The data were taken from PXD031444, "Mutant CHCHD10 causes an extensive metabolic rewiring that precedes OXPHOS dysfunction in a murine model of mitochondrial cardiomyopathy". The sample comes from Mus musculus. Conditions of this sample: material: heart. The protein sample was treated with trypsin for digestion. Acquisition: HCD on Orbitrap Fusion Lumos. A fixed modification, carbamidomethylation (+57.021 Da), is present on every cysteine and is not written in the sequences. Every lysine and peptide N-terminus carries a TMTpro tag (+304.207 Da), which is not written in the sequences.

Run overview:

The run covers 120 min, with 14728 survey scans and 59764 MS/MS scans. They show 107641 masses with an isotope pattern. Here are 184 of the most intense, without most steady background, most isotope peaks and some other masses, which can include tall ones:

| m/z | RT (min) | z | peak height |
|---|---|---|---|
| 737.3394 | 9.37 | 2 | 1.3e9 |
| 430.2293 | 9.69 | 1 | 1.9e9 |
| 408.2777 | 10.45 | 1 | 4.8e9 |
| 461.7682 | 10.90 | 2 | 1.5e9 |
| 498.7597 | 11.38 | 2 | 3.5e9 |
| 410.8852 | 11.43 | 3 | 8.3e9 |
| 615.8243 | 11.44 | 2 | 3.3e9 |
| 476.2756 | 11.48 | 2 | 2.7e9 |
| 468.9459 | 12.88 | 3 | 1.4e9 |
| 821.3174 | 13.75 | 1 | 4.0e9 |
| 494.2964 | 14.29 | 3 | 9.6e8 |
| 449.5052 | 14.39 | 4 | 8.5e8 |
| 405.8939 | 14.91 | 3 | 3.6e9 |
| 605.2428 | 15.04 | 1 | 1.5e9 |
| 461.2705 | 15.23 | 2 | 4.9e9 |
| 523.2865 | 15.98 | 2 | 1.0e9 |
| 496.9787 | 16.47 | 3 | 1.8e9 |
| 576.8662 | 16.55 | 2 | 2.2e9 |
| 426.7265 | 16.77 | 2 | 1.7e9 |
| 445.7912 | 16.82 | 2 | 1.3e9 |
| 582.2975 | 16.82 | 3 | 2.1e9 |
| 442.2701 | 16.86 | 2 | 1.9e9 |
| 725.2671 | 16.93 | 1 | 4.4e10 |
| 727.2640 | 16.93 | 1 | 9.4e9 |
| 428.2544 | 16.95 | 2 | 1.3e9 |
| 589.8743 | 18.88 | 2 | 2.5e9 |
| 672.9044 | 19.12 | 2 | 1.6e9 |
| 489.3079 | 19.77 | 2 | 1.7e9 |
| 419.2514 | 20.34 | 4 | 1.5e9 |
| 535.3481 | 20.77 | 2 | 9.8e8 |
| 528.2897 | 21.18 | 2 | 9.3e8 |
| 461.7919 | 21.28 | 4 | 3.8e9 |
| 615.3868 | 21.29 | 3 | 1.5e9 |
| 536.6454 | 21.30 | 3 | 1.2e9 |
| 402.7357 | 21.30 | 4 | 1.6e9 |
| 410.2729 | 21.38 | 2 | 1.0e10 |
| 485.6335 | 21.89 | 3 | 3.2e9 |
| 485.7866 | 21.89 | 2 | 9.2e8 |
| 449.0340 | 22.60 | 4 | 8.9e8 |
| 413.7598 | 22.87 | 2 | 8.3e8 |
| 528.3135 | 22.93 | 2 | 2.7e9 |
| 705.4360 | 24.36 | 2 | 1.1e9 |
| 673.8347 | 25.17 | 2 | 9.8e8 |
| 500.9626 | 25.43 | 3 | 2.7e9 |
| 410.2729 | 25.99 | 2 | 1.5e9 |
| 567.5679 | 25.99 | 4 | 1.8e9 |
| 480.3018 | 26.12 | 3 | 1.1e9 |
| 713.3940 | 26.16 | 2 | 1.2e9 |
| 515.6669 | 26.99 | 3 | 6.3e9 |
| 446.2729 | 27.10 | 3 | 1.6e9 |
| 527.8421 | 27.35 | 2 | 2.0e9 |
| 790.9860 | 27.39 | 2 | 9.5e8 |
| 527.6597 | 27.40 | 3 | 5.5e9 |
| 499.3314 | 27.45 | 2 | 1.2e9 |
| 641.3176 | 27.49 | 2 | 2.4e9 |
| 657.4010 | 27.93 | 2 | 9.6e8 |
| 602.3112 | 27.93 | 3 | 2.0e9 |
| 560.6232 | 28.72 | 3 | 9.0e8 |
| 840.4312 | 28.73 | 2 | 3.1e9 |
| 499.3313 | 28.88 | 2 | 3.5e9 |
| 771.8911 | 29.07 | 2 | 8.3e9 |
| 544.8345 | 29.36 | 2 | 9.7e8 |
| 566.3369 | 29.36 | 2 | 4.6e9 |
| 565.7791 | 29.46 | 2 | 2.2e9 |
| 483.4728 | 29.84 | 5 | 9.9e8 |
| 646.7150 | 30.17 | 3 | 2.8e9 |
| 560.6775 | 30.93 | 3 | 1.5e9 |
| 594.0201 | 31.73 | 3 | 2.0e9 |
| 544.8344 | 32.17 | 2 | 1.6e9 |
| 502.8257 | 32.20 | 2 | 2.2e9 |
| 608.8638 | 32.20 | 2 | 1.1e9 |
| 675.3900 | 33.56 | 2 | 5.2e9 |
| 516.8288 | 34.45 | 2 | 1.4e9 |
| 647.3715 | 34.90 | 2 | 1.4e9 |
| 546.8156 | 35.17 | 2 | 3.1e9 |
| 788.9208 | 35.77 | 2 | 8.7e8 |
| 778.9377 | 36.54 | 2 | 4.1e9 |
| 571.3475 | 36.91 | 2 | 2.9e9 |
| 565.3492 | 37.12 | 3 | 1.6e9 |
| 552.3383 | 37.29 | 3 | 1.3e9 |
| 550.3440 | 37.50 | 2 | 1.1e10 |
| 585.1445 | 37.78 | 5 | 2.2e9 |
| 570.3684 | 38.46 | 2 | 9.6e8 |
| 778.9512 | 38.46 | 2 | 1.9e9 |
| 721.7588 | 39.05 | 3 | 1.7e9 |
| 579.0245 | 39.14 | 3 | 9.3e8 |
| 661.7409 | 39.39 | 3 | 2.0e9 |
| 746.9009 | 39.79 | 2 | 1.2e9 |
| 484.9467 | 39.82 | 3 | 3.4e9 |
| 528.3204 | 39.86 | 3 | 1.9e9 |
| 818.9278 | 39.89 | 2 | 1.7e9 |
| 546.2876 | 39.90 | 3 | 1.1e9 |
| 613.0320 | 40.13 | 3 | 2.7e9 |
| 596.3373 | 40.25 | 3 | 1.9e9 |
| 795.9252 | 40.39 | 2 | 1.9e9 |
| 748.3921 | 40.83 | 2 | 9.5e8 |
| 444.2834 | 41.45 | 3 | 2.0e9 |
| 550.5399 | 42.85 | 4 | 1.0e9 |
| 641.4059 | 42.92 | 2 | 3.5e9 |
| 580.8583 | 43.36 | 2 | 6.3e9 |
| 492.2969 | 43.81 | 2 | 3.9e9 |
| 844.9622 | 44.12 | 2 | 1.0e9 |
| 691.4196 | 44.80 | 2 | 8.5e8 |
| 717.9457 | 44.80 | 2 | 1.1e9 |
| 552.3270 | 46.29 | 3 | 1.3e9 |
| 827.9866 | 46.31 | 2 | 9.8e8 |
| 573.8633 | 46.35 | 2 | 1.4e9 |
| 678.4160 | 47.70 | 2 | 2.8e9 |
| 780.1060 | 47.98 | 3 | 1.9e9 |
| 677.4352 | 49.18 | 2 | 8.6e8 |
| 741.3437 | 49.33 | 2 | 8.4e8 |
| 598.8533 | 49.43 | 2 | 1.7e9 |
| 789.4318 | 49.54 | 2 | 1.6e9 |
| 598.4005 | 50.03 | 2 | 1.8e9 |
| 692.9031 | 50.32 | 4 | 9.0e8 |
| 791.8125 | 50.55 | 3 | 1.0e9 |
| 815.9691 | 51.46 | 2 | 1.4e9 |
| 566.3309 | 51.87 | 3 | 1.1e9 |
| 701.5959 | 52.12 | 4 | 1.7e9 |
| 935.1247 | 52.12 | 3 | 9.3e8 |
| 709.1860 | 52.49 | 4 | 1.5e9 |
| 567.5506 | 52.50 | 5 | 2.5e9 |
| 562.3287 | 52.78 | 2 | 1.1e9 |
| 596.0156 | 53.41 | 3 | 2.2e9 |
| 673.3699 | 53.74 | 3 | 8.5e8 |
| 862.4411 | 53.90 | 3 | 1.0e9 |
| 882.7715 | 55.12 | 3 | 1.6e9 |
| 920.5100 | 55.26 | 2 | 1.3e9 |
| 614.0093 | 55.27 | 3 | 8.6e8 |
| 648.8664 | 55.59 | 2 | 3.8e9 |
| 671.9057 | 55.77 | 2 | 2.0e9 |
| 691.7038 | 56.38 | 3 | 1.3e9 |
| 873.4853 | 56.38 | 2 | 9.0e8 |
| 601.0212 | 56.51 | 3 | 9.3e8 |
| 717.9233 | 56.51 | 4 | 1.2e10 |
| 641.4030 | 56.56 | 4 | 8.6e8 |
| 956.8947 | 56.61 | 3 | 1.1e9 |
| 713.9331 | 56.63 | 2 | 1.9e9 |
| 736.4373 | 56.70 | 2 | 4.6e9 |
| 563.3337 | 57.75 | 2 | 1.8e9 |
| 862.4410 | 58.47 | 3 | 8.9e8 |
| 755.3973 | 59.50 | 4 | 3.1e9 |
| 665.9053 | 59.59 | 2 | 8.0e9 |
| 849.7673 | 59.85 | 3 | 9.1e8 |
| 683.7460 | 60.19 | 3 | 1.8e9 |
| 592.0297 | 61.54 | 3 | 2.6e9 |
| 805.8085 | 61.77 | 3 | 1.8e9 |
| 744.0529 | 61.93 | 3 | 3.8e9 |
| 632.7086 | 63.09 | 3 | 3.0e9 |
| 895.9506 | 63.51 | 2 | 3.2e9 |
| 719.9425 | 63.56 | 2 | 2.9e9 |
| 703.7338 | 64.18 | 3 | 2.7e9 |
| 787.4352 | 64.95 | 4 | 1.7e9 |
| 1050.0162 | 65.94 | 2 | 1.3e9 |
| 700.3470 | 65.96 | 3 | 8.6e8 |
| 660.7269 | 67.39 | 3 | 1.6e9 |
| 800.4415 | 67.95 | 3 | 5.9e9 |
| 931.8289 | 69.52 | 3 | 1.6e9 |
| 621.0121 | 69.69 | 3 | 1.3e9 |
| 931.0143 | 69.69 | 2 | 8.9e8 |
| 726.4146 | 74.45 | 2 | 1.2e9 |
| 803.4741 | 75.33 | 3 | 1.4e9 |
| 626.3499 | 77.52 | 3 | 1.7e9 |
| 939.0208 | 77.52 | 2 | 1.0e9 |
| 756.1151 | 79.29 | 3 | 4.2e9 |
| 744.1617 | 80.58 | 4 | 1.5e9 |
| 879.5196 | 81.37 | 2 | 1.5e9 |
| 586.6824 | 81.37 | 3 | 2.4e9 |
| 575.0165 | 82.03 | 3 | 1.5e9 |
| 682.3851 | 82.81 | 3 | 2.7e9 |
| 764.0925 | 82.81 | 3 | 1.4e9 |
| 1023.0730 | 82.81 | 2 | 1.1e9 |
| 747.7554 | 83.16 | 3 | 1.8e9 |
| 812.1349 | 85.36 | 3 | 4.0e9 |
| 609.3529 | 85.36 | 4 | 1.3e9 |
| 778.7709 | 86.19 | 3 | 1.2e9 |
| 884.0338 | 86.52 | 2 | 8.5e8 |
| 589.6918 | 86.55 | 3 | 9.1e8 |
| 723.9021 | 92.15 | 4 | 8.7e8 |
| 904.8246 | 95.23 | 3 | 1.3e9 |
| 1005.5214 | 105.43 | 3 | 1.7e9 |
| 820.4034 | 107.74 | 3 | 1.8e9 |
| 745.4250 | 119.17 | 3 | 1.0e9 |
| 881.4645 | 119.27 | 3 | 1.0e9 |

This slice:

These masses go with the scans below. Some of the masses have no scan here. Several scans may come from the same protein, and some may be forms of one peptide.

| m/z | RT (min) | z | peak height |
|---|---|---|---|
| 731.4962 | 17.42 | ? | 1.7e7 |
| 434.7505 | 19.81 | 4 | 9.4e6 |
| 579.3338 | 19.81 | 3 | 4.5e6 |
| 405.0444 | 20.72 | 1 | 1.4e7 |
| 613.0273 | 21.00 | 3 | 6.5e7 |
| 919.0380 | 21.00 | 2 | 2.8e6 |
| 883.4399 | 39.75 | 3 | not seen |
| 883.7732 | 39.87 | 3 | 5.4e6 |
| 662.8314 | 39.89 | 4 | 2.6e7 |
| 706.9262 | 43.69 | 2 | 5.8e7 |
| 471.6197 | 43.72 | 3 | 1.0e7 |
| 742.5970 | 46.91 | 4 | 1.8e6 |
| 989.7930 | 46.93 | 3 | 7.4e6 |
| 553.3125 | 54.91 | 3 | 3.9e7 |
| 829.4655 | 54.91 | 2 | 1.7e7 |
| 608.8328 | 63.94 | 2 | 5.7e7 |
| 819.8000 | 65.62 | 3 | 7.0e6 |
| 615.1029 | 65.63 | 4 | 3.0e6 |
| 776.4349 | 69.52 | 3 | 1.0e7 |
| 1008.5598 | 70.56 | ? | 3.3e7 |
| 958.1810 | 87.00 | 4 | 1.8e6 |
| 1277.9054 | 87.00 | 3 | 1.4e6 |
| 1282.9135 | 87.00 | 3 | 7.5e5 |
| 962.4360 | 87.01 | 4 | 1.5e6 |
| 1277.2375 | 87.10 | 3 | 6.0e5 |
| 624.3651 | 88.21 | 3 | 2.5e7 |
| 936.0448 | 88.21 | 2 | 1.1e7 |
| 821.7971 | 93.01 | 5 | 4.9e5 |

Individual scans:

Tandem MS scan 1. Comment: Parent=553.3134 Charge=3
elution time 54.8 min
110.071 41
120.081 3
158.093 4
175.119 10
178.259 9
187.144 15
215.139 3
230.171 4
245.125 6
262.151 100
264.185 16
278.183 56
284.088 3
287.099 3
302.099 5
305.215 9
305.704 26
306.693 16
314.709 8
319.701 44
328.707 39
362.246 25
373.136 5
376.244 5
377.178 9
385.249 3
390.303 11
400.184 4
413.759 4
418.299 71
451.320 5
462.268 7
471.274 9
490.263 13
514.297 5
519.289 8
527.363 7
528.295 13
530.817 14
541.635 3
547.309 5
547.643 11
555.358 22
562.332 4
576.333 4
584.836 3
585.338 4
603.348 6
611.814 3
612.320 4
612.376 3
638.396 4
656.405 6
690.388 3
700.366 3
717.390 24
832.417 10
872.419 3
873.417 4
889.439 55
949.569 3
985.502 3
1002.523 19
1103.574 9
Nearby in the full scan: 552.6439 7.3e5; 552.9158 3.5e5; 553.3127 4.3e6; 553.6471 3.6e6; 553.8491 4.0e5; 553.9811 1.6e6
Peptide: LHTLGDNLLDSR, 99%
From: Laminin subunit beta-1 (Lamb1, P02469)
Peak assignments:
| m/z | ion |
|---|---|
| 110.07 | imm(H) |
| 158.09 | y1-NH3 |
| 175.12 | y1 |
| 187.14 | internal-TL-CO |
| 215.14 | internal-TL |
| 245.13 | y2-NH3 |
| 262.15 | y2 |
| 278.18 | b2++ |
| 287.10 | internal-GDN |
| 305.22 | whole tag |
| 319.70 | b3-H2O++ |
| 328.71 | b3++ |
| 376.24 | b4-H2O++ |
| 377.18 | y3 |
| 385.25 | b4++ |
| 390.30 | a1 |
| 400.18 | internal-LGDN |
| 413.76 | b5++ |
| 418.30 | b1 |
| 462.27 | b6-H2O++ |
| 471.27 | b6++ |
| 490.26 | y4 |
| 519.29 | b7-H2O++ |
| 527.36 | a2 |
| 528.30 | b7++ |
| 547.31 | parent-H2O+++ |
| 547.64 | parent-H2O+++ M+1 |
| 555.36 | b2 |
| 584.84 | b8++ |
| 585.34 | y5-H2O |
| 603.35 | y5 |
| 611.81 | y11-H2O++ |
| 612.32 | y11-H2O++ M+1 |
| 638.40 | b3-H2O |
| 656.41 | b3 |
| 700.37 | y6-NH3 |
| 717.39 | y6 |
| 832.42 | y7 |
| 872.42 | y8-NH3 |
| 873.42 | y8-NH3 M+1 |
| 889.44 | y8 |
| 985.50 | y9-NH3 |
| 1002.52 | y9 |
| 1103.57 | y10 |

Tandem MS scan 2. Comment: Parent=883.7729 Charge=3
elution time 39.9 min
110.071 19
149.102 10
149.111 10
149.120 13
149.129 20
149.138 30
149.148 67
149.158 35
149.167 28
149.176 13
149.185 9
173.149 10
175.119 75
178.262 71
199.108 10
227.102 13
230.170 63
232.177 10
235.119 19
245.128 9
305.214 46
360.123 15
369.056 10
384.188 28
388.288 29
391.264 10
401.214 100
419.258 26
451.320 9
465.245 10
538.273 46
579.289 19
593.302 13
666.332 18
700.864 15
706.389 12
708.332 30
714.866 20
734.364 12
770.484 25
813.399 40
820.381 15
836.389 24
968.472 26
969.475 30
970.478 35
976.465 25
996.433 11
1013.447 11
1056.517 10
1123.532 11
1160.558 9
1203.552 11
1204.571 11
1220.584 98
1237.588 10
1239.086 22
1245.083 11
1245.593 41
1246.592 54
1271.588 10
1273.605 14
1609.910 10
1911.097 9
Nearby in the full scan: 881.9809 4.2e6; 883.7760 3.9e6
Peptide: NCEQCKPFYFQHPER via the M+1 peak, 99%
From: Laminin subunit beta-1 (Lamb1, P02469)
Peak assignments:
| m/z | ion |
|---|---|
| 110.07 | imm(H) |
| 175.12 | y1 |
| 305.21 | whole tag |
| 384.19 | y3-NH3 |
| 391.26 | a1 |
| 401.21 | y3 |
| 419.26 | b1 |
| 538.27 | y4 |
| 579.29 | b2 |
| 666.33 | y5 |
| 708.33 | b3 |
| 714.87 | b6++ |
| 813.40 | y6 |
| 820.38 | internal-PFYFQH |
| 836.39 | b4 |
| 976.47 | y7 |
| 1123.53 | y8 |
| 1203.55 | y9-NH3 |
| 1220.58 | y9 |
| 1237.59 | b14++ |

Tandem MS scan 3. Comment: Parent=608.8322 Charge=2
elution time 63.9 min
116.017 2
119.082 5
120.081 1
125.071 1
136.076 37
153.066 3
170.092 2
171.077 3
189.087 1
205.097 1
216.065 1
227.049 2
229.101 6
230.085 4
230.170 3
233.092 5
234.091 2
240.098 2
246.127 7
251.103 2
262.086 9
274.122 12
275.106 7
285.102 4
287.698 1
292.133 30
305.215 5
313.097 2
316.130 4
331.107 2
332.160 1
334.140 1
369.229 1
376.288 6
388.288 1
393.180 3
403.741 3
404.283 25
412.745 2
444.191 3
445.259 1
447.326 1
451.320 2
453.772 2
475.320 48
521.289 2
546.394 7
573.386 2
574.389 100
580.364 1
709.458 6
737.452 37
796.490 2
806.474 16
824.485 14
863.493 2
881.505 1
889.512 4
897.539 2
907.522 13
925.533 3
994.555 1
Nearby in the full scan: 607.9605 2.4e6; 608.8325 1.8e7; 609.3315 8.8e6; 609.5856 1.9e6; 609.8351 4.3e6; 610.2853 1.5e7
Peptide: VAVYSTCL, 99%
From: Laminin subunit beta-1 (Lamb1, P02469)
Peak assignments:
| m/z | ion |
|---|---|
| 136.08 | imm(Y) |
| 171.08 | internal-ST-H2O |
| 189.09 | internal-ST |
| 233.09 | internal-YS-H2O |
| 234.09 | internal-TC-CO |
| 251.10 | internal-YS |
| 262.09 | internal-TC |
| 274.12 | y2-H2O |
| 292.13 | y2 |
| 305.22 | whole tag |
| 376.29 | a1 |
| 393.18 | y3 |
| 404.28 | b1 |
| 447.33 | a2 |
| 475.32 | b2 |
| 546.39 | a3 |
| 574.39 | b3 |
| 709.46 | a4 |
| 737.45 | b4 |
| 796.49 | a5 |
| 806.47 | b5-H2O |
| 824.49 | b5 |
| 897.54 | a6 |
| 907.52 | b6-H2O |
| 925.53 | b6 |

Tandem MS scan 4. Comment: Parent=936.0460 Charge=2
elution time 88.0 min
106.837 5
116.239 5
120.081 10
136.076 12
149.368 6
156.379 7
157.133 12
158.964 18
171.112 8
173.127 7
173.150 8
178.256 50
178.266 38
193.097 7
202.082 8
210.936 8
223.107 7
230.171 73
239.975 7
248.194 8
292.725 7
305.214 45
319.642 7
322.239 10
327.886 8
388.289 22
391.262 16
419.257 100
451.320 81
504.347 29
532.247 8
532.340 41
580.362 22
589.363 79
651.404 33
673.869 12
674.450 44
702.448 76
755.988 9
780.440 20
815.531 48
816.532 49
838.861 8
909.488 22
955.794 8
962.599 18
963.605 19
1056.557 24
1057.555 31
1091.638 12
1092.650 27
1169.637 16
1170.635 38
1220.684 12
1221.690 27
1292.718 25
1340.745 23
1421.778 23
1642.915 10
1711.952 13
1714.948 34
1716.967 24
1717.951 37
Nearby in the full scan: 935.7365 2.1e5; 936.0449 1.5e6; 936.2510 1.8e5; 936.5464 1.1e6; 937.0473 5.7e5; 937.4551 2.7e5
Peptide: NIGILFEEAEK, 99%
From: Laminin subunit beta-1 (Lamb1, P02469)
Peak assignments:
| m/z | ion |
|---|---|
| 120.08 | imm(F) |
| 171.11 | internal-IG |
| 305.21 | whole tag |
| 391.26 | a1 |
| 419.26 | b1 |
| 451.32 | y1 |
| 504.35 | a2 |
| 532.34 | b2 |
| 580.36 | y2 |
| 589.36 | b3 |
| 651.40 | y3 |
| 674.45 | a4 |
| 702.45 | b4 |
| 780.44 | y4 |
| 815.53 | b5 |
| 816.53 | b5 M+1 |
| 909.49 | y5 |
| 962.60 | b6 |
| 963.61 | b6 M+1 |
| 1056.56 | y6 |
| 1057.56 | y6 M+1 |
| 1091.64 | b7 |
| 1169.64 | y7 |
| 1220.68 | b8 |

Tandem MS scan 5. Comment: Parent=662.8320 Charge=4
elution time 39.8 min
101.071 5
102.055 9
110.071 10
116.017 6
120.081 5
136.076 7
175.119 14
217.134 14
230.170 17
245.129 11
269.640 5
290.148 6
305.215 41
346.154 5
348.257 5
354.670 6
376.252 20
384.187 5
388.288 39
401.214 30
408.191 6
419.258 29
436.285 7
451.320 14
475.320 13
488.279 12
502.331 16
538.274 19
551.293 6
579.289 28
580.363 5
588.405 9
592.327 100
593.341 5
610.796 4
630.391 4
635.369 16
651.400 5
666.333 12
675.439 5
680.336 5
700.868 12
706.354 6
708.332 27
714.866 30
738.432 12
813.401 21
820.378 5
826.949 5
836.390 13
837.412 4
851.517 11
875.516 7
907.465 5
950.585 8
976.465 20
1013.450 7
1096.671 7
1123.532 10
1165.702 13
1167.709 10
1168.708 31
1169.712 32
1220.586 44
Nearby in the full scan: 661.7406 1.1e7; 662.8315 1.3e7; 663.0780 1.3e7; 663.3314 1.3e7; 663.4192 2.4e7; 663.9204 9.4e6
Peptide: NCEQCKPFYFQHPER, 99%
From: Laminin subunit beta-1 (Lamb1, P02469)
Peak assignments:
| m/z | ion |
|---|---|
| 101.07 | imm(Q) |
| 102.06 | imm(E) |
| 110.07 | imm(H) |
| 120.08 | imm(F) |
| 136.08 | imm(Y) |
| 175.12 | y1 |
| 269.64 | y4++ |
| 305.22 | whole tag |
| 384.19 | y3-NH3 |
| 401.21 | y3 |
| 408.19 | internal-PFY |
| 419.26 | b1 |
| 538.27 | y4 |
| 551.29 | a2 |
| 579.29 | b2 |
| 610.80 | y9++ |
| 666.33 | y5 |
| 680.34 | a3 |
| 706.35 | b6-NH3++ |
| 708.33 | b3 |
| 714.87 | b6++ |
| 813.40 | y6 |
| 820.38 | internal-PFYFQH |
| 826.95 | y10++ |
| 836.39 | b4 |
| 976.47 | y7 |
| 1123.53 | y8 |
| 1220.59 | y9 |

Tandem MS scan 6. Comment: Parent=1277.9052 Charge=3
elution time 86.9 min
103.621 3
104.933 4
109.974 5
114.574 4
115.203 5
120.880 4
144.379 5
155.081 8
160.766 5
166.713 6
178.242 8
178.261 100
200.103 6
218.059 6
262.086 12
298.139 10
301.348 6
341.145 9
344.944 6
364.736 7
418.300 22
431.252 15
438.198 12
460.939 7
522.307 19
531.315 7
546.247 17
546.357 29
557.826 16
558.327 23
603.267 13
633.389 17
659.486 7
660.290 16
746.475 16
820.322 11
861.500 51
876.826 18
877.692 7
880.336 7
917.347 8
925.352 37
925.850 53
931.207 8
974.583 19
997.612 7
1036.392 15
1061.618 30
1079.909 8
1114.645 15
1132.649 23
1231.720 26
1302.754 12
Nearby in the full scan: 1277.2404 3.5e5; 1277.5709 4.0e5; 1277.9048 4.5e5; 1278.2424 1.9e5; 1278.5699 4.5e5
Peptide: LQSLDLSAVAQMTCGTPPGADCSESECGGPNCR via the M+2 peak, 98%
From: Laminin subunit beta-1 (Lamb1, P02469)
Peak assignments:
| m/z | ion |
|---|---|
| 155.08 | internal-PG |
| 200.10 | internal-AQ |
| 218.06 | internal-CG |
| 262.09 | internal-TC |
| 341.15 | internal-PGAD |
| 418.30 | b1 |
| 438.20 | internal-PPGAD |
| 546.25 | y4 |
| 546.36 | b2 |
| 603.27 | y5 |
| 633.39 | b3 |
| 660.29 | y6 |
| 746.48 | b4 |
| 820.32 | y7 |
| 861.50 | b5 |
| 876.83 | y16++ |
| 925.35 | y17++ |
| 925.85 | y17++ M+1 |
| 974.58 | b6 |
| 1036.39 | y9 |
| 1061.62 | b7 |
| 1114.65 | b8-H2O |
| 1132.65 | b8 |
| 1231.72 | b9 |
| 1302.75 | b10 |

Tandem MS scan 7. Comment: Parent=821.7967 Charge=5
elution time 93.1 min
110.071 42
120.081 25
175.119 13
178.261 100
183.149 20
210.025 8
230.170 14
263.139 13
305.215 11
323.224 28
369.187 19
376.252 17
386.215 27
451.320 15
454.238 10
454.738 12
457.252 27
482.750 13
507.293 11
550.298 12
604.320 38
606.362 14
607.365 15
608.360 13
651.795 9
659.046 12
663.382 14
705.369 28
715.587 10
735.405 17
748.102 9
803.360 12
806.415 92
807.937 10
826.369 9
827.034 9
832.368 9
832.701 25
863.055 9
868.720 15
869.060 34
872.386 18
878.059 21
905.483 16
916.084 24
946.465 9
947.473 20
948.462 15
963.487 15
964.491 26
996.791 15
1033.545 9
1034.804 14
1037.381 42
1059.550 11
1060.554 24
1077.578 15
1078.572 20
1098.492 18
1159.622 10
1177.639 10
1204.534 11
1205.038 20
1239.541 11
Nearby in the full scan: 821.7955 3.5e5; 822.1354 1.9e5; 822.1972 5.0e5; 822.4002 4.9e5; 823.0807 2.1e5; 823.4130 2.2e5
Peptide: CFICDSRDPYHETLN(-nh3)PDSHLIENVVTTFAPNR, 30%
From: Laminin subunit beta-1 (Lamb1, P02469), if the peptide is right
Peak assignments:
| m/z | ion |
|---|---|
| 110.07 | imm(H) |
| 120.08 | imm(F) |
| 175.12 | y1 |
| 305.22 | whole tag |
| 369.19 | y3-NH3 |
| 386.22 | y3 |
| 457.25 | y4 |
| 604.32 | y5 |
| 705.37 | y6 |
| 803.36 | b17+++ |
| 806.42 | y7 |
| 832.37 | b18+++ |
| 832.70 | b18+++ M+1 |
| 878.06 | b19+++ |
| 905.48 | y8 |
| 1098.49 | b15++ |
| 1204.53 | b17++ |
| 1205.04 | b17++ M+1 |
| 1239.54 | b18-NH3++ |

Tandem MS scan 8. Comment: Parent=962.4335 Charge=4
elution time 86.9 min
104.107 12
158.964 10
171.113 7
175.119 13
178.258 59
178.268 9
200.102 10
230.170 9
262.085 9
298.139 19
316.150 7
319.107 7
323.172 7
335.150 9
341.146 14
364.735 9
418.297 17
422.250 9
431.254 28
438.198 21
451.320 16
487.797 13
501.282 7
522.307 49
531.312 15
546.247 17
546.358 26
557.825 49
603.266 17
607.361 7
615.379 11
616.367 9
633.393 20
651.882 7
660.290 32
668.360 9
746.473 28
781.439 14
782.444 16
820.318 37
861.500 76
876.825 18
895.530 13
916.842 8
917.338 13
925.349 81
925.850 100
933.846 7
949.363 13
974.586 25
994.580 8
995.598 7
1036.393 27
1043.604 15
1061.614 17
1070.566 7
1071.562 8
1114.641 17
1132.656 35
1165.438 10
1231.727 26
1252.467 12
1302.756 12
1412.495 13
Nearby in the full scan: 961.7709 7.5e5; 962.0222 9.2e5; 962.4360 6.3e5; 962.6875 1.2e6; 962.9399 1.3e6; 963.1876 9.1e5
Peptide: LQSLDLSAVAQM(ox)TCGTPPGADCSESECGGPNCR via the M+1 peak, 95%
From: Laminin subunit beta-1 (Lamb1, P02469)
Peak assignments:
| m/z | ion |
|---|---|
| 171.11 | internal-AV |
| 175.12 | y1 |
| 200.10 | internal-AQ |
| 262.09 | internal-TC |
| 298.14 | internal-SLD-H2O |
| 316.15 | internal-SLD |
| 319.11 | internal-TCG |
| 323.17 | internal-PPGA |
| 335.15 | y2 |
| 341.15 | internal-PGAD |
| 418.30 | b1 |
| 438.20 | internal-PPGAD |
| 546.25 | y4 |
| 546.36 | b2 |
| 603.27 | y5 |
| 615.38 | b3-H2O |
| 616.37 | b3-NH3 |
| 633.39 | b3 |
| 660.29 | y6 |
| 746.47 | b4 |
| 820.32 | y7 |
| 861.50 | b5 |
| 876.83 | y16++ |
| 916.84 | y17-NH3++ |
| 917.34 | y17-NH3++ M+1 |
| 925.35 | y17++ |
| 925.85 | y17++ M+1 |
| 949.36 | y8 |
| 974.59 | b6 |
| 1036.39 | y9 |
| 1043.60 | b7-H2O |
| 1061.61 | b7 |
| 1114.64 | b8-H2O |
| 1132.66 | b8 |
| 1165.44 | y10 |
| 1231.73 | b9 |
| 1252.47 | y11 |
| 1302.76 | b10 |
| 1412.50 | y12 |

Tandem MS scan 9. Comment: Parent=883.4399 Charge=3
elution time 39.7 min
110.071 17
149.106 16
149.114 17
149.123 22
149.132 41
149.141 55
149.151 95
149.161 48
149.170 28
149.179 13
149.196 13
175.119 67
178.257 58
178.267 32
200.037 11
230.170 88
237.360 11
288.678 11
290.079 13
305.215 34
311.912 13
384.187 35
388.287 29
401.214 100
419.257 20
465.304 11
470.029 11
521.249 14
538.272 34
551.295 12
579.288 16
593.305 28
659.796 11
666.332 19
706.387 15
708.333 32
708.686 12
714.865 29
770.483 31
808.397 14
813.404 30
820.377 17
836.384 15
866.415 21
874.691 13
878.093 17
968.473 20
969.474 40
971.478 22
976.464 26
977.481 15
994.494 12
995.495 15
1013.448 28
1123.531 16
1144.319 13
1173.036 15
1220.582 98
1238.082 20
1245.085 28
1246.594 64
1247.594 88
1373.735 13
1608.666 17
Same neutral mass as scan 5, at another charge and at about the same time. The peaks in common include that scan's y1, y3, y4, y5, y6, y7, y8 and y9.
Peptide: NCEQCKPFYFQHPER, 99%
From: Laminin subunit beta-1 (Lamb1, P02469)
Peak assignments:
| m/z | ion |
|---|---|
| 110.07 | imm(H) |
| 175.12 | y1 |
| 305.22 | whole tag |
| 384.19 | y3-NH3 |
| 401.21 | y3 |
| 419.26 | b1 |
| 521.25 | y4-NH3 |
| 538.27 | y4 |
| 551.30 | a2 |
| 579.29 | b2 |
| 666.33 | y5 |
| 708.33 | b3 |
| 714.87 | b6++ |
| 808.40 | a4 |
| 813.40 | y6 |
| 820.38 | internal-PFYFQH |
| 836.38 | b4 |
| 976.46 | y7 |
| 1123.53 | y8 |
| 1220.58 | y9 |

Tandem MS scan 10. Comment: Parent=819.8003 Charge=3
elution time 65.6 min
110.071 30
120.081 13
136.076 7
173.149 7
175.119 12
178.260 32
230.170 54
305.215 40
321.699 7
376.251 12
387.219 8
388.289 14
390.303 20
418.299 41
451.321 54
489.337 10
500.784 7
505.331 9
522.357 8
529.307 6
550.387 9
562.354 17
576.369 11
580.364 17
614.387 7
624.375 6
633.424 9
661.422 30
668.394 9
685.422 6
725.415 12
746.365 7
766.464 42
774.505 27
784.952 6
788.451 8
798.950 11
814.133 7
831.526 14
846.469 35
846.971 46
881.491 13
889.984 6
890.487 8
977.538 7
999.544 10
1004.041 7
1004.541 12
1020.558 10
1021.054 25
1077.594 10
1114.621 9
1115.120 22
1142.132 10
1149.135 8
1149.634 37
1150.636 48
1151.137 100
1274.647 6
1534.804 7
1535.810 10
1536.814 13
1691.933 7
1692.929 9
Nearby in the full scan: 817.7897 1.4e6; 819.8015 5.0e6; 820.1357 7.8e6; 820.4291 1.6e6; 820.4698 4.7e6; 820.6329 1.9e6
Peptide: ISGVIGPYRETVDSVEK, 99%
From: Laminin subunit beta-1 (Lamb1, P02469)
Peak assignments:
| m/z | ion |
|---|---|
| 136.08 | imm(Y) |
| 305.22 | whole tag |
| 390.30 | a1 |
| 418.30 | b1 |
| 451.32 | y1 |
| 505.33 | b2 |
| 562.35 | b3 |
| 580.36 | y2 |
| 624.38 | b9++ |
| 633.42 | a4 |
| 661.42 | b4 |
| 766.46 | y4 |
| 774.51 | b5 |
| 814.13 | parent-NH3+++ |
| 831.53 | b6 |
| 846.47 | b13++ |
| 846.97 | b13++ M+1 |
| 881.49 | y5 |
| 889.98 | b14++ |
| 890.49 | b14++ M+1 |
| 1004.04 | b16++ |
| 1004.54 | b16++ M+1 |
| 1020.56 | y16++ |
| 1691.93 | b13 |
| 1692.93 | b13 M+1 |

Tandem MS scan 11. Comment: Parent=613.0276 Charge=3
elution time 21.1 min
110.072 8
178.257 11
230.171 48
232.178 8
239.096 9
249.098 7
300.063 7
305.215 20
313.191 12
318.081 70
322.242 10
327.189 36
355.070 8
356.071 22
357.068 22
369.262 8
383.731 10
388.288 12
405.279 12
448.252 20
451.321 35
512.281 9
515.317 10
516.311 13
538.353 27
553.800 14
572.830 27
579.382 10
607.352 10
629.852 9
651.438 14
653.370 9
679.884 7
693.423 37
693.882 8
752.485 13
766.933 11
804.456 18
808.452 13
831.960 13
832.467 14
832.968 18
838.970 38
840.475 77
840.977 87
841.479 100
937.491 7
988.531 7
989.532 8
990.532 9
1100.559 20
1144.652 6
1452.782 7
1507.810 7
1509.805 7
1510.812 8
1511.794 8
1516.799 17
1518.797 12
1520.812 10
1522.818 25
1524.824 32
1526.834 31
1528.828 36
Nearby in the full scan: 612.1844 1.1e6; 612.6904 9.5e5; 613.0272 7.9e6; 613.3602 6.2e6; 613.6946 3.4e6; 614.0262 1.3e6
Peptide: KYEDNQK, 99%
From: Laminin subunit beta-1 (Lamb1, P02469)
Peak assignments:
| m/z | ion |
|---|---|
| 305.22 | whole tag |
| 369.26 | b1++ |
| 451.32 | y1 |
| 515.32 | b3++ |
| 572.83 | b4++ |
| 579.38 | y2 |
| 607.35 | parent-NH3+++ |
| 629.85 | b5++ |
| 693.42 | y3 |
| 693.88 | b6++ |
| 808.45 | y4 |
| 937.49 | y5 |
| 1100.56 | y6 |
| 1144.65 | b4 |

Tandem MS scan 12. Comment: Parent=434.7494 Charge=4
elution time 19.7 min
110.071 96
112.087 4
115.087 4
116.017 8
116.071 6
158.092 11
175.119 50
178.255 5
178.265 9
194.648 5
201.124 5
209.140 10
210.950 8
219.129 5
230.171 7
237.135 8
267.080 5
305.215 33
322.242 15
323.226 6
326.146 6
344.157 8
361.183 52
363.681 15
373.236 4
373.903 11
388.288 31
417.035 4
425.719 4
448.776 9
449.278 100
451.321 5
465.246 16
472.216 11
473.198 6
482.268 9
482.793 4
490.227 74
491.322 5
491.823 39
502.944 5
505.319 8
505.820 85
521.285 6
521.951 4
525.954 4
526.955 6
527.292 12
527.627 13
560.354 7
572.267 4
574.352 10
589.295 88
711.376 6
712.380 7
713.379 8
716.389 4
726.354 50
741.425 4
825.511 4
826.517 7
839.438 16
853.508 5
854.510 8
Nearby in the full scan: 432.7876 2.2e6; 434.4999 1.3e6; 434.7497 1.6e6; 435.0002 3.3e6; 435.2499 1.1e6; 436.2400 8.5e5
Peptide: CKLHVEGER, 99%
From: Laminin subunit beta-1 (Lamb1, P02469)
Peak assignments:
| m/z | ion |
|---|---|
| 110.07 | imm(H) |
| 112.09 | imm(R-NH3) |
| 158.09 | y1-NH3 |
| 175.12 | y1 |
| 209.14 | internal-HV-CO |
| 237.14 | internal-HV |
| 305.22 | whole tag |
| 344.16 | y3-NH3 |
| 361.18 | y3 |
| 363.68 | y6++ |
| 449.28 | b2++ |
| 465.25 | b1 |
| 472.22 | y4-H2O |
| 473.20 | y4-NH3 |
| 490.23 | y4 |
| 505.82 | b3++ |
| 572.27 | y5-NH3 |
| 574.35 | b4++ |
| 589.30 | y5 |
| 726.35 | y6 |
| 839.44 | y7 |

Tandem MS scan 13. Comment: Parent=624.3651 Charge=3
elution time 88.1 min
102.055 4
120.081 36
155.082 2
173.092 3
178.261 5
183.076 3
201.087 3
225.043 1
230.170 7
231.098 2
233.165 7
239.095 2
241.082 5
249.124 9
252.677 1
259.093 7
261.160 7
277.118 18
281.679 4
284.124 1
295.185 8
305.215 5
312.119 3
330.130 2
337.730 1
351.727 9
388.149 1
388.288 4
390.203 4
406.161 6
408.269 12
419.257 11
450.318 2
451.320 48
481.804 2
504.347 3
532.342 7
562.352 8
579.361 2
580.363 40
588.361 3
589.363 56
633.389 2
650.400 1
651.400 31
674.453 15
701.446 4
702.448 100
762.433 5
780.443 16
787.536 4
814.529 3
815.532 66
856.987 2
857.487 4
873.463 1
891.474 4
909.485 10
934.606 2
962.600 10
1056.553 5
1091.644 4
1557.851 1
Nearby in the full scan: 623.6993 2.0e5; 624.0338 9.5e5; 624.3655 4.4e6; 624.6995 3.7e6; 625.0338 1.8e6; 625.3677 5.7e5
Same neutral mass as scan 4, in a different charge state and at about the same time. The peaks in common include that scan's b6, b7, y1, y2, y3, y4, y5 and y6.
Peptide: NIGILFEEAEK, 99%
From: Laminin subunit beta-1 (Lamb1, P02469)
Peak assignments:
| m/z | ion |
|---|---|
| 102.06 | imm(E) |
| 120.08 | imm(F) |
| 173.09 | internal-EA-CO |
| 183.08 | internal-EA-H2O |
| 201.09 | internal-EA |
| 231.10 | internal-EE-CO |
| 233.17 | internal-LF-CO |
| 241.08 | internal-EE-H2O |
| 249.12 | internal-FE-CO |
| 259.09 | internal-EE |
| 261.16 | internal-LF |
| 277.12 | internal-FE |
| 281.68 | y2-H2O++ |
| 305.22 | whole tag |
| 312.12 | internal-EEA-H2O |
| 330.13 | internal-EEA |
| 388.15 | internal-FEE-H2O |
| 390.20 | internal-LFE |
| 406.16 | internal-FEE |
| 419.26 | b1 |
| 451.32 | y1 |
| 504.35 | a2 |
| 532.34 | b2 |
| 562.35 | y2-H2O |
| 580.36 | y2 |
| 589.36 | b3 |
| 633.39 | y3-H2O |
| 651.40 | y3 |
| 674.45 | a4 |
| 702.45 | b4 |
| 762.43 | y4-H2O |
| 780.44 | y4 |
| 787.54 | a5 |
| 815.53 | b5 |
| 891.47 | y5-H2O |
| 909.49 | y5 |
| 934.61 | a6 |
| 962.60 | b6 |
| 1056.55 | y6 |
| 1091.64 | b7 |

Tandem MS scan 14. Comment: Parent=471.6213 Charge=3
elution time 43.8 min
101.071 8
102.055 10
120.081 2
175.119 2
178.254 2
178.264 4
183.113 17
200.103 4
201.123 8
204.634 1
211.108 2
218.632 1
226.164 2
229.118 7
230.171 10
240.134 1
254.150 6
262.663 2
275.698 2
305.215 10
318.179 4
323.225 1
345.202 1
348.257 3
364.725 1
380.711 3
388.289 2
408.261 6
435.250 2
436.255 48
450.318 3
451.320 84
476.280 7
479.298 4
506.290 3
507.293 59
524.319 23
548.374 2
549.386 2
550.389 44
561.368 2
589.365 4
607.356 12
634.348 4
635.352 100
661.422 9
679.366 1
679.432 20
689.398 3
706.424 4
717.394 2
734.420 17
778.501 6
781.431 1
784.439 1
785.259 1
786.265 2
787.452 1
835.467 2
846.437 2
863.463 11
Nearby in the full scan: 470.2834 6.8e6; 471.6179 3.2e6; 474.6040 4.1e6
Peptide: MAQVEVK, 99%
From: Laminin subunit beta-1 (Lamb1, P02469)
Peak assignments:
| m/z | ion |
|---|---|
| 101.07 | imm(Q) |
| 102.06 | imm(E) |
| 200.10 | internal-AQ |
| 201.12 | internal-VE-CO |
| 211.11 | internal-VE-H2O |
| 226.16 | y1++ |
| 229.12 | internal-VE |
| 275.70 | y2++ |
| 305.22 | whole tag |
| 408.26 | a1 |
| 436.26 | b1 |
| 451.32 | y1 |
| 479.30 | a2 |
| 507.29 | b2 |
| 550.39 | y2 |
| 607.36 | a3 |
| 635.35 | b3 |
| 661.42 | y3-H2O |
| 679.43 | y3 |
| 706.42 | a4 |
| 717.39 | b4-NH3 |
| 734.42 | b4 |
| 778.50 | y4 |
| 835.47 | a5 |
| 846.44 | b5-NH3 |
| 863.46 | b5 |

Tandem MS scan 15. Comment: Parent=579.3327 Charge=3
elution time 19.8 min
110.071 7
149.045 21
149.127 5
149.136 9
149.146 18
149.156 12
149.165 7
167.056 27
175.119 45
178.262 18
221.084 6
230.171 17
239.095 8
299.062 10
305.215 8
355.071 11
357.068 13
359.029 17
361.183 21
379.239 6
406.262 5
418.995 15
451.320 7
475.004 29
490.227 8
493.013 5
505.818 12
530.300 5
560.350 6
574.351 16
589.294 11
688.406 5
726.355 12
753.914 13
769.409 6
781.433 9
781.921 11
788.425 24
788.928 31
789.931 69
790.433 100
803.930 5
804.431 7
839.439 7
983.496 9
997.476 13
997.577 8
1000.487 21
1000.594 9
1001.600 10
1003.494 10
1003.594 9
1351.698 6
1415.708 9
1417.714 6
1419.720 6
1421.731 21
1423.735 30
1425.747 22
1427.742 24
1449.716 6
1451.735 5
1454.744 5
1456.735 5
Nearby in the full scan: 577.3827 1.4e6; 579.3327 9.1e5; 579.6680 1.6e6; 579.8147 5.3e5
Same neutral mass as scan 12, in a different charge state and at about the same time. Recurring here: scan 12's b3++, b4++, y1, y3, y4, y5, y6 and y7.
Peptide: CKLHVEGER, 99%
From: Laminin subunit beta-1 (Lamb1, P02469)
Peak assignments:
| m/z | ion |
|---|---|
| 110.07 | imm(H) |
| 175.12 | y1 |
| 305.22 | whole tag |
| 361.18 | y3 |
| 490.23 | y4 |
| 505.82 | b3++ |
| 574.35 | b4++ |
| 589.29 | y5 |
| 688.41 | b6++ |
| 726.36 | y6 |
| 781.43 | b8++ |
| 839.44 | y7 |

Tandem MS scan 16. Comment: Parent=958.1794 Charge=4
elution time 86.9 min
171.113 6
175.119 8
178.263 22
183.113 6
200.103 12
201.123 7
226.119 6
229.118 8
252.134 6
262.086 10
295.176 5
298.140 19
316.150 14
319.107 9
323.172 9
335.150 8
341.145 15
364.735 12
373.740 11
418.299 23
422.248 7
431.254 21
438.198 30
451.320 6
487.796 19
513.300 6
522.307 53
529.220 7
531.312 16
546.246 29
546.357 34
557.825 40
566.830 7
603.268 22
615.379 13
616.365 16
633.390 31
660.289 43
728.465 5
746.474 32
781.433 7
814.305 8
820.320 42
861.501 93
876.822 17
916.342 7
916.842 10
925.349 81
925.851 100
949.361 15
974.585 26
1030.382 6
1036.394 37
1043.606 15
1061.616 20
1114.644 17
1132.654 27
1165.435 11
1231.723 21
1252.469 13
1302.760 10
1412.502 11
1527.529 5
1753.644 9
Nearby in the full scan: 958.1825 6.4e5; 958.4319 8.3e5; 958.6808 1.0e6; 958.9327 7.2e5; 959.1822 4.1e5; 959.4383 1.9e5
Peptide: LQSLDLSAVAQMTCGTPPGADCSESECGGPNCR, 99%
From: Laminin subunit beta-1 (Lamb1, P02469)
Peak assignments:
| m/z | ion |
|---|---|
| 171.11 | internal-AV |
| 175.12 | y1 |
| 183.11 | internal-SL-H2O |
| 200.10 | internal-AQ |
| 201.12 | internal-SL |
| 226.12 | internal-PGA |
| 229.12 | internal-LD |
| 252.13 | internal-PPG |
| 262.09 | internal-TC |
| 298.14 | internal-SLD-H2O |
| 316.15 | internal-SLD |
| 319.11 | internal-TCG |
| 323.17 | internal-PPGA |
| 335.15 | y2 |
| 341.15 | internal-PGAD |
| 418.30 | b1 |
| 438.20 | internal-PPGAD |
| 529.22 | y4-NH3 |
| 546.25 | y4 |
| 546.36 | b2 |
| 603.27 | y5 |
| 615.38 | b3-H2O |
| 616.37 | b3-NH3 |
| 633.39 | b3 |
| 660.29 | y6 |
| 728.47 | b4-H2O |
| 746.47 | b4 |
| 820.32 | y7 |
| 861.50 | b5 |
| 876.82 | y16++ |
| 916.34 | y17-H2O++ |
| 916.84 | y17-NH3++ |
| 925.35 | y17++ |
| 925.85 | y17++ M+1 |
| 949.36 | y8 |
| 974.59 | b6 |
| 1036.39 | y9 |
| 1043.61 | b7-H2O |
| 1061.62 | b7 |
| 1114.64 | b8-H2O |
| 1132.65 | b8 |
| 1165.44 | y10 |
| 1231.72 | b9 |
| 1252.47 | y11 |
| 1302.76 | b10 |
| 1412.50 | y12 |
| 1527.53 | y13 |

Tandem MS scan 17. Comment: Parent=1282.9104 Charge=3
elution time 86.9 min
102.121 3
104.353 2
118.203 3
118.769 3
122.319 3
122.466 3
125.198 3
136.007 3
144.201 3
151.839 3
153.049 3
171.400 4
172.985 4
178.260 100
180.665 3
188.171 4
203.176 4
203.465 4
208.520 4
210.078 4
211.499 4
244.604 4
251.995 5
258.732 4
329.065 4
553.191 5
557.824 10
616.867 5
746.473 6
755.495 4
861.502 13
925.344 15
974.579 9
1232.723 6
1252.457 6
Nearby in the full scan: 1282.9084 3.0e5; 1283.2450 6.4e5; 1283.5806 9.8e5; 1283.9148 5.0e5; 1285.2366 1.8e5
Peptide: LQSLDLSAVAQM(ox)TCGTPPGADCSESECGGPNCR via the M+1 peak, 55%
From: Laminin subunit beta-1 (Lamb1, P02469), if the peptide is right
Peak assignments:
| m/z | ion |
|---|---|
| 746.47 | b4 |
| 861.50 | b5 |
| 925.34 | y17++ |
| 974.58 | b6 |
| 1252.46 | y11 |

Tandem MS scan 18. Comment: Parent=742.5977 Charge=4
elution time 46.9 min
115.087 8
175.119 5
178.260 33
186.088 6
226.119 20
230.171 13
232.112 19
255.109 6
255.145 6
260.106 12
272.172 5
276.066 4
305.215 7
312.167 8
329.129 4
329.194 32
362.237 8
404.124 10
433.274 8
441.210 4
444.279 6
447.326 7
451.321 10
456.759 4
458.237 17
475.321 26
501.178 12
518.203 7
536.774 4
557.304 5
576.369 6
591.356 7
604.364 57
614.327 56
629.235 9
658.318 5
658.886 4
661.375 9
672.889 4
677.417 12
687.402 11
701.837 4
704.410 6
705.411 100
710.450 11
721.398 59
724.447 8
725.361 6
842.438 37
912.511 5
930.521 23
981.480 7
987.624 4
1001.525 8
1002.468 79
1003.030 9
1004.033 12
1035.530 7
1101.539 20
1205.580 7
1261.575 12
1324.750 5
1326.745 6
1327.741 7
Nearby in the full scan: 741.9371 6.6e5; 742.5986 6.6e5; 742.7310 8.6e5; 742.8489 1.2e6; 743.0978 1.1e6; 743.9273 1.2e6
Peptide: GIETPQCDQSTGQCVCVEGVEGPR, 99%
From: Laminin subunit beta-1 (Lamb1, P02469)
Peak assignments:
| m/z | ion |
|---|---|
| 175.12 | y1 |
| 186.09 | internal-GQ |
| 226.12 | internal-PQ |
| 232.11 | internal-CV-CO |
| 255.15 | y2-NH3 |
| 260.11 | internal-CV |
| 272.17 | y2 |
| 276.07 | internal-CD |
| 305.22 | whole tag |
| 312.17 | y3-NH3 |
| 329.19 | y3 |
| 362.24 | b1 |
| 404.12 | internal-QCD |
| 441.21 | y4-NH3 |
| 447.33 | a2 |
| 458.24 | y4 |
| 475.32 | b2 |
| 501.18 | internal-PQCD |
| 557.30 | y5 |
| 576.37 | a3 |
| 604.36 | b3 |
| 614.33 | y6 |
| 629.24 | internal-PQCDQ |
| 677.42 | a4 |
| 687.40 | b4-H2O |
| 705.41 | b4 |
| 725.36 | y7-H2O |
| 842.44 | y8 |
| 912.51 | b6-H2O |
| 930.52 | b6 |
| 1002.47 | y9 |
| 1101.54 | y10 |
| 1205.58 | b8 |
| 1261.58 | y11 |

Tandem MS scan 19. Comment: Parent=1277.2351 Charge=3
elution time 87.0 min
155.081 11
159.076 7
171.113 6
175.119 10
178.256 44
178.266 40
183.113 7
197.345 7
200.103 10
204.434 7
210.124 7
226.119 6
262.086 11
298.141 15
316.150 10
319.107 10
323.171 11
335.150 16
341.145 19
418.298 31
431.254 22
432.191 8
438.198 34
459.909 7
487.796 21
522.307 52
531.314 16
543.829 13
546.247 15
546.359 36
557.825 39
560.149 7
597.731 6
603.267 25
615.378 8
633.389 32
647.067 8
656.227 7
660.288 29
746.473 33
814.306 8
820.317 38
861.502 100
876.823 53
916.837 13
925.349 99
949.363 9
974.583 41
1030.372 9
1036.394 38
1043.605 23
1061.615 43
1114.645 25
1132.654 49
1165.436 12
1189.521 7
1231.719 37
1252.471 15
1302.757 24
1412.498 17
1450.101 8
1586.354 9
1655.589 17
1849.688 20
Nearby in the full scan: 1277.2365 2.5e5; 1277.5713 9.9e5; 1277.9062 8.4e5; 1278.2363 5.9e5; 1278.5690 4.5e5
The same neutral mass as scan 16, in a different charge state and at about the same time. Recurring here: scan 16's y7, y8, y9, y10, y11, y12, y16++ and y17++.
Peptide: LQSLDLSAVAQMTCGTPPGADCSESECGGPNCR, 99%
From: Laminin subunit beta-1 (Lamb1, P02469)
Peak assignments:
| m/z | ion |
|---|---|
| 155.08 | internal-PG |
| 159.08 | internal-SA |
| 171.11 | internal-AV |
| 175.12 | y1 |
| 200.10 | internal-AQ |
| 226.12 | internal-PGA |
| 262.09 | internal-TC |
| 298.14 | internal-SLD-H2O |
| 316.15 | internal-SLD |
| 319.11 | internal-TCG |
| 323.17 | internal-PPGA |
| 335.15 | y2 |
| 341.15 | internal-PGAD |
| 418.30 | b1 |
| 432.19 | internal-AQMT |
| 438.20 | internal-PPGAD |
| 546.25 | y4 |
| 546.36 | b2 |
| 603.27 | y5 |
| 615.38 | b3-H2O |
| 633.39 | b3 |
| 660.29 | y6 |
| 746.47 | b4 |
| 820.32 | y7 |
| 861.50 | b5 |
| 876.82 | y16++ |
| 916.84 | y17-NH3++ |
| 925.35 | y17++ |
| 949.36 | y8 |
| 974.58 | b6 |
| 1036.39 | y9 |
| 1043.61 | b7-H2O |
| 1061.62 | b7 |
| 1114.65 | b8-H2O |
| 1132.65 | b8 |
| 1165.44 | y10 |
| 1231.72 | b9 |
| 1252.47 | y11 |
| 1302.76 | b10 |
| 1412.50 | y12 |
| 1655.59 | y15 |
| 1849.69 | y17 |

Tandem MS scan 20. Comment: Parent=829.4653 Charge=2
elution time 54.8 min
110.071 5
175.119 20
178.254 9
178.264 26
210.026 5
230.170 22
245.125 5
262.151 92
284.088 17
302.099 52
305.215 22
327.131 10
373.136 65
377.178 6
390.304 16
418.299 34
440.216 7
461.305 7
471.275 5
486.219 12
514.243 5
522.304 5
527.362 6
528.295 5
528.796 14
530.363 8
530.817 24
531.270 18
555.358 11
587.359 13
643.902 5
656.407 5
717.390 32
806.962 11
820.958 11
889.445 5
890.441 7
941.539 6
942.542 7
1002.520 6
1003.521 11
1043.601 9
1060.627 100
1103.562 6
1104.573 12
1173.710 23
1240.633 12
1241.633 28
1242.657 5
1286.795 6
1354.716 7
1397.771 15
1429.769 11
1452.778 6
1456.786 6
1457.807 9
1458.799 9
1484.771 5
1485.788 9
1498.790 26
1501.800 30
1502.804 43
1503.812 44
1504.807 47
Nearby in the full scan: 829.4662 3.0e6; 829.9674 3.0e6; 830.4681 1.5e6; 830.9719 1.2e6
Same neutral mass as scan 1, at another charge and at about the same time. Shared peaks include scan 1's b7++, y1, y2, y3, y6, y8, y9 and y10.
Peptide: LHTLGDNLLDSR, 99%
From: Laminin subunit beta-1 (Lamb1, P02469)
Peak assignments:
| m/z | ion |
|---|---|
| 110.07 | imm(H) |
| 175.12 | y1 |
| 245.13 | y2-NH3 |
| 262.15 | y2 |
| 305.22 | whole tag |
| 377.18 | y3 |
| 390.30 | a1 |
| 418.30 | b1 |
| 471.28 | b6++ |
| 527.36 | a2 |
| 528.30 | b7++ |
| 555.36 | b2 |
| 656.41 | b3 |
| 717.39 | y6 |
| 820.96 | parent-NH3++ |
| 889.45 | y8 |
| 941.54 | b6 |
| 942.54 | b6 M+1 |
| 1002.52 | y9 |
| 1103.56 | y10 |
| 1240.63 | y11 |

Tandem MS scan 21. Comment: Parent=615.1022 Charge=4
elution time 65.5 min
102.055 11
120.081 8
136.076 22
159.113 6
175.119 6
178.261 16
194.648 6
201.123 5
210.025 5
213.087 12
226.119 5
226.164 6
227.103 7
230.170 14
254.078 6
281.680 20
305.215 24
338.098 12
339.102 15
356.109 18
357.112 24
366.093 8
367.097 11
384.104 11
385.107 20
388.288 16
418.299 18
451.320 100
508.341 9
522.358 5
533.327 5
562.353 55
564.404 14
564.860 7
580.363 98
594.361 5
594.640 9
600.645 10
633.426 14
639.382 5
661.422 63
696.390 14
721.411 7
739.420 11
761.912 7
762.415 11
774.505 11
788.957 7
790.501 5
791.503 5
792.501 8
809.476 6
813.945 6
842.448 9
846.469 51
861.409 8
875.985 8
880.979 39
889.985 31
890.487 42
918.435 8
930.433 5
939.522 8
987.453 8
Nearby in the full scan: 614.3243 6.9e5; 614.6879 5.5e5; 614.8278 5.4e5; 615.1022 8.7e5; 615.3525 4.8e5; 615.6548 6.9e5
The same neutral mass as scan 10, at another charge and at about the same time. The peaks in common include that scan's b1, b3, b4, b5, b13++, b14++, y1 and y2.
Peptide: ISGVIGPYRETVDSVEK, 99%
From: Laminin subunit beta-1 (Lamb1, P02469)
Peak assignments:
| m/z | ion |
|---|---|
| 102.06 | imm(E) |
| 136.08 | imm(Y) |
| 201.12 | internal-TV |
| 226.16 | y1++ |
| 281.68 | y2-H2O++ |
| 305.22 | whole tag |
| 418.30 | b1 |
| 451.32 | y1 |
| 562.35 | b3 |
| 580.36 | y2 |
| 633.43 | a4 |
| 661.42 | b4 |
| 739.42 | b11++ |
| 774.51 | b5 |
| 788.96 | b12++ |
| 813.95 | y11++ |
| 842.45 | y12++ |
| 846.47 | b13++ |
| 880.98 | b14-H2O++ |
| 889.99 | b14++ |
| 890.49 | b14++ M+1 |
| 939.52 | b15++ |

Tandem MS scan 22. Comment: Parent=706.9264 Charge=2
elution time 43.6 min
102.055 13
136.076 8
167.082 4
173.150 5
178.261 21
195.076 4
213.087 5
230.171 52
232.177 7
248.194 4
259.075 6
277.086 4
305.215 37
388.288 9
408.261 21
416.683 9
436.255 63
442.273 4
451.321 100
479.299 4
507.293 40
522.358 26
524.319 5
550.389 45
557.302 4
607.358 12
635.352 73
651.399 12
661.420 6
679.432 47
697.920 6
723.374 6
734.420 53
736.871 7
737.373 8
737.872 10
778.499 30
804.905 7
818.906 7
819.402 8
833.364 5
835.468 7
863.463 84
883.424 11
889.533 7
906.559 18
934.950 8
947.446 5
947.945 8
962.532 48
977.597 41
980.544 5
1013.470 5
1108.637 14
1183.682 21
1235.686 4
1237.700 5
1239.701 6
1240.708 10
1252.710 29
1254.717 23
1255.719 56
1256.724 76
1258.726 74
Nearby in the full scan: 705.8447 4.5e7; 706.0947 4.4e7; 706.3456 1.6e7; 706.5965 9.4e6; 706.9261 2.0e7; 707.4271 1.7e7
Same neutral mass as scan 14, at another charge and at about the same time. Recurring here: that scan's b2, b3, b4, b5, y1, y2, y3 and y4.
Peptide: MAQVEVK, 99%
From: Laminin subunit beta-1 (Lamb1, P02469)
Peak assignments:
| m/z | ion |
|---|---|
| 102.06 | imm(E) |
| 305.22 | whole tag |
| 408.26 | a1 |
| 436.26 | b1 |
| 451.32 | y1 |
| 479.30 | a2 |
| 507.29 | b2 |
| 550.39 | y2 |
| 607.36 | a3 |
| 635.35 | b3 |
| 661.42 | y3-H2O |
| 679.43 | y3 |
| 697.92 | parent-H2O++ |
| 734.42 | b4 |
| 778.50 | y4 |
| 835.47 | a5 |
| 863.46 | b5 |
| 889.53 | y5-NH3 |
| 906.56 | y5 |
| 962.53 | b6 |
| 977.60 | y6 |

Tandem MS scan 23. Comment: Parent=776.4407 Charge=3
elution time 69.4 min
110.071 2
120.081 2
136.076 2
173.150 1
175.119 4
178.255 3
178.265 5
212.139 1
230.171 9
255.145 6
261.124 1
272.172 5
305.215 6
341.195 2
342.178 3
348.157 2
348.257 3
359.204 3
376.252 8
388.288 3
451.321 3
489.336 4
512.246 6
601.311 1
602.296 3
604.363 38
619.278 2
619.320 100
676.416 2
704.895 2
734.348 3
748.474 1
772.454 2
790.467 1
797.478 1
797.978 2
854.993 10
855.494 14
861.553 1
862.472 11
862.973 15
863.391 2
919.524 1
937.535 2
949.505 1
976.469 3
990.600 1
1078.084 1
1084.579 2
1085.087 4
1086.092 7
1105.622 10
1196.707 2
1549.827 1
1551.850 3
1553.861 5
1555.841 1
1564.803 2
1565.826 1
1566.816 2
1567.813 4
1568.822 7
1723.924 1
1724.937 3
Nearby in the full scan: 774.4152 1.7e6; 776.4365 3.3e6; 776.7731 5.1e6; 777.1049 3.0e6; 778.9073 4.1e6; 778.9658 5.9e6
Peptide: ALDPAFKIEDPYSPR, 90%
From: Laminin subunit beta-1 (Lamb1, P02469)
Peak assignments:
| m/z | ion |
|---|---|
| 120.08 | imm(F) |
| 136.08 | imm(Y) |
| 175.12 | y1 |
| 255.15 | y2-NH3 |
| 261.12 | internal-PY |
| 272.17 | y2 |
| 305.22 | whole tag |
| 341.20 | y3-H2O |
| 342.18 | y3-NH3 |
| 348.16 | internal-PYS |
| 348.26 | a1 |
| 359.20 | y3 |
| 376.25 | b1 |
| 489.34 | b2 |
| 601.31 | y5-H2O |
| 602.30 | y5-NH3 |
| 604.36 | b3 |
| 619.32 | y5 |
| 676.42 | b7++ |
| 704.90 | y9++ |
| 734.35 | y6 |
| 748.47 | internal-PAFK |
| 772.45 | b5 |
| 790.47 | internal-KIED |
| 797.48 | b9++ |
| 797.98 | b9++ M+1 |
| 854.99 | b10++ |
| 855.49 | b10++ M+1 |
| 861.55 | internal-PAFKI |
| 862.47 | y12++ |
| 862.97 | y12++ M+1 |
| 863.39 | y7 |
| 919.52 | b6 |
| 976.47 | y8 |
| 990.60 | internal-PAFKIE |
| 1555.84 | y10 |
| 1723.92 | y12 |

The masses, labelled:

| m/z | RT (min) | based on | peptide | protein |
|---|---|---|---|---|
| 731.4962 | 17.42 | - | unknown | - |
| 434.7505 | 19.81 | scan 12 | CKLHVEGER | Lamb1 |
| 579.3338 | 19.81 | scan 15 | CKLHVEGER | Lamb1 |
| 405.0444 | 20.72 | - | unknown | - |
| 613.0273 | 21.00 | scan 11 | KYEDNQK | Lamb1 |
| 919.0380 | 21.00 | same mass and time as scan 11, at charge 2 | KYEDNQK | Lamb1 |
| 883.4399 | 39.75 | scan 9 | NCEQCKPFYFQHPER | Lamb1 |
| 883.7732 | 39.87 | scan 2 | NCEQCKPFYFQHPER via the M+1 peak | Lamb1 |
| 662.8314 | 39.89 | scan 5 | NCEQCKPFYFQHPER | Lamb1 |
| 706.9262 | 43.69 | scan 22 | MAQVEVK | Lamb1 |
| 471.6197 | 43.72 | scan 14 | MAQVEVK | Lamb1 |
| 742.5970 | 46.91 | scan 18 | GIETPQCDQSTGQCVCVEGVEGPR | Lamb1 |
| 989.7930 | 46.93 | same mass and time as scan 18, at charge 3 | GIETPQCDQSTGQCVCVEGVEGPR | Lamb1 |
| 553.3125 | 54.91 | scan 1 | LHTLGDNLLDSR | Lamb1 |
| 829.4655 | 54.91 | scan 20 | LHTLGDNLLDSR | Lamb1 |
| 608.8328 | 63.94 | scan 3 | VAVYSTCL | Lamb1 |
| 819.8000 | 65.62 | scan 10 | ISGVIGPYRETVDSVEK | Lamb1 |
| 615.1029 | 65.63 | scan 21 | ISGVIGPYRETVDSVEK | Lamb1 |
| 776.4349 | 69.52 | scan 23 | ALDPAFKIEDPYSPR | Lamb1 |
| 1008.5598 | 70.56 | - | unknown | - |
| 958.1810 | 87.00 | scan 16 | LQSLDLSAVAQMTCGTPPGADCSESECGGPNCR | Lamb1 |
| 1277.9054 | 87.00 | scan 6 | LQSLDLSAVAQMTCGTPPGADCSESECGGPNCR via the M+2 peak | Lamb1 |
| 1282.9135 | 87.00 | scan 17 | LQSLDLSAVAQM(ox)TCGTPPGADCSESECGGPNCR via the M+1 peak (uncertain) | Lamb1, if the peptide is right |
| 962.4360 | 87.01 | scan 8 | LQSLDLSAVAQM(ox)TCGTPPGADCSESECGGPNCR via the M+1 peak | Lamb1 |
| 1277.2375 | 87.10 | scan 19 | LQSLDLSAVAQMTCGTPPGADCSESECGGPNCR | Lamb1 |
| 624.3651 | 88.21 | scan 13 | NIGILFEEAEK | Lamb1 |
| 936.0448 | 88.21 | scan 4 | NIGILFEEAEK | Lamb1 |
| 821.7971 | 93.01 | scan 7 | CFICDSRDPYHETLN(-nh3)PDSHLIENVVTTFAPNR (only a guess) | Lamb1, if the peptide is right |

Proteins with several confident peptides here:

- Scans 1, 2, 3, 4, 5, 6, 8, 9, 10, 11, 12, 13, 14, 15, 16, 18, 19, 20, 21, 22 and 23: 11 peptides of Laminin subunit beta-1 (Lamb1, P02469). These scans cover residues 209-223, 240-251, 373-387, 428-436, 1138-1161, 1209-1225, 1245-1255, 1264-1270, 1385-1417, 1746-1752 and 1779-1786 of its 1786 residues. Scans 7 and 17 may belong here too.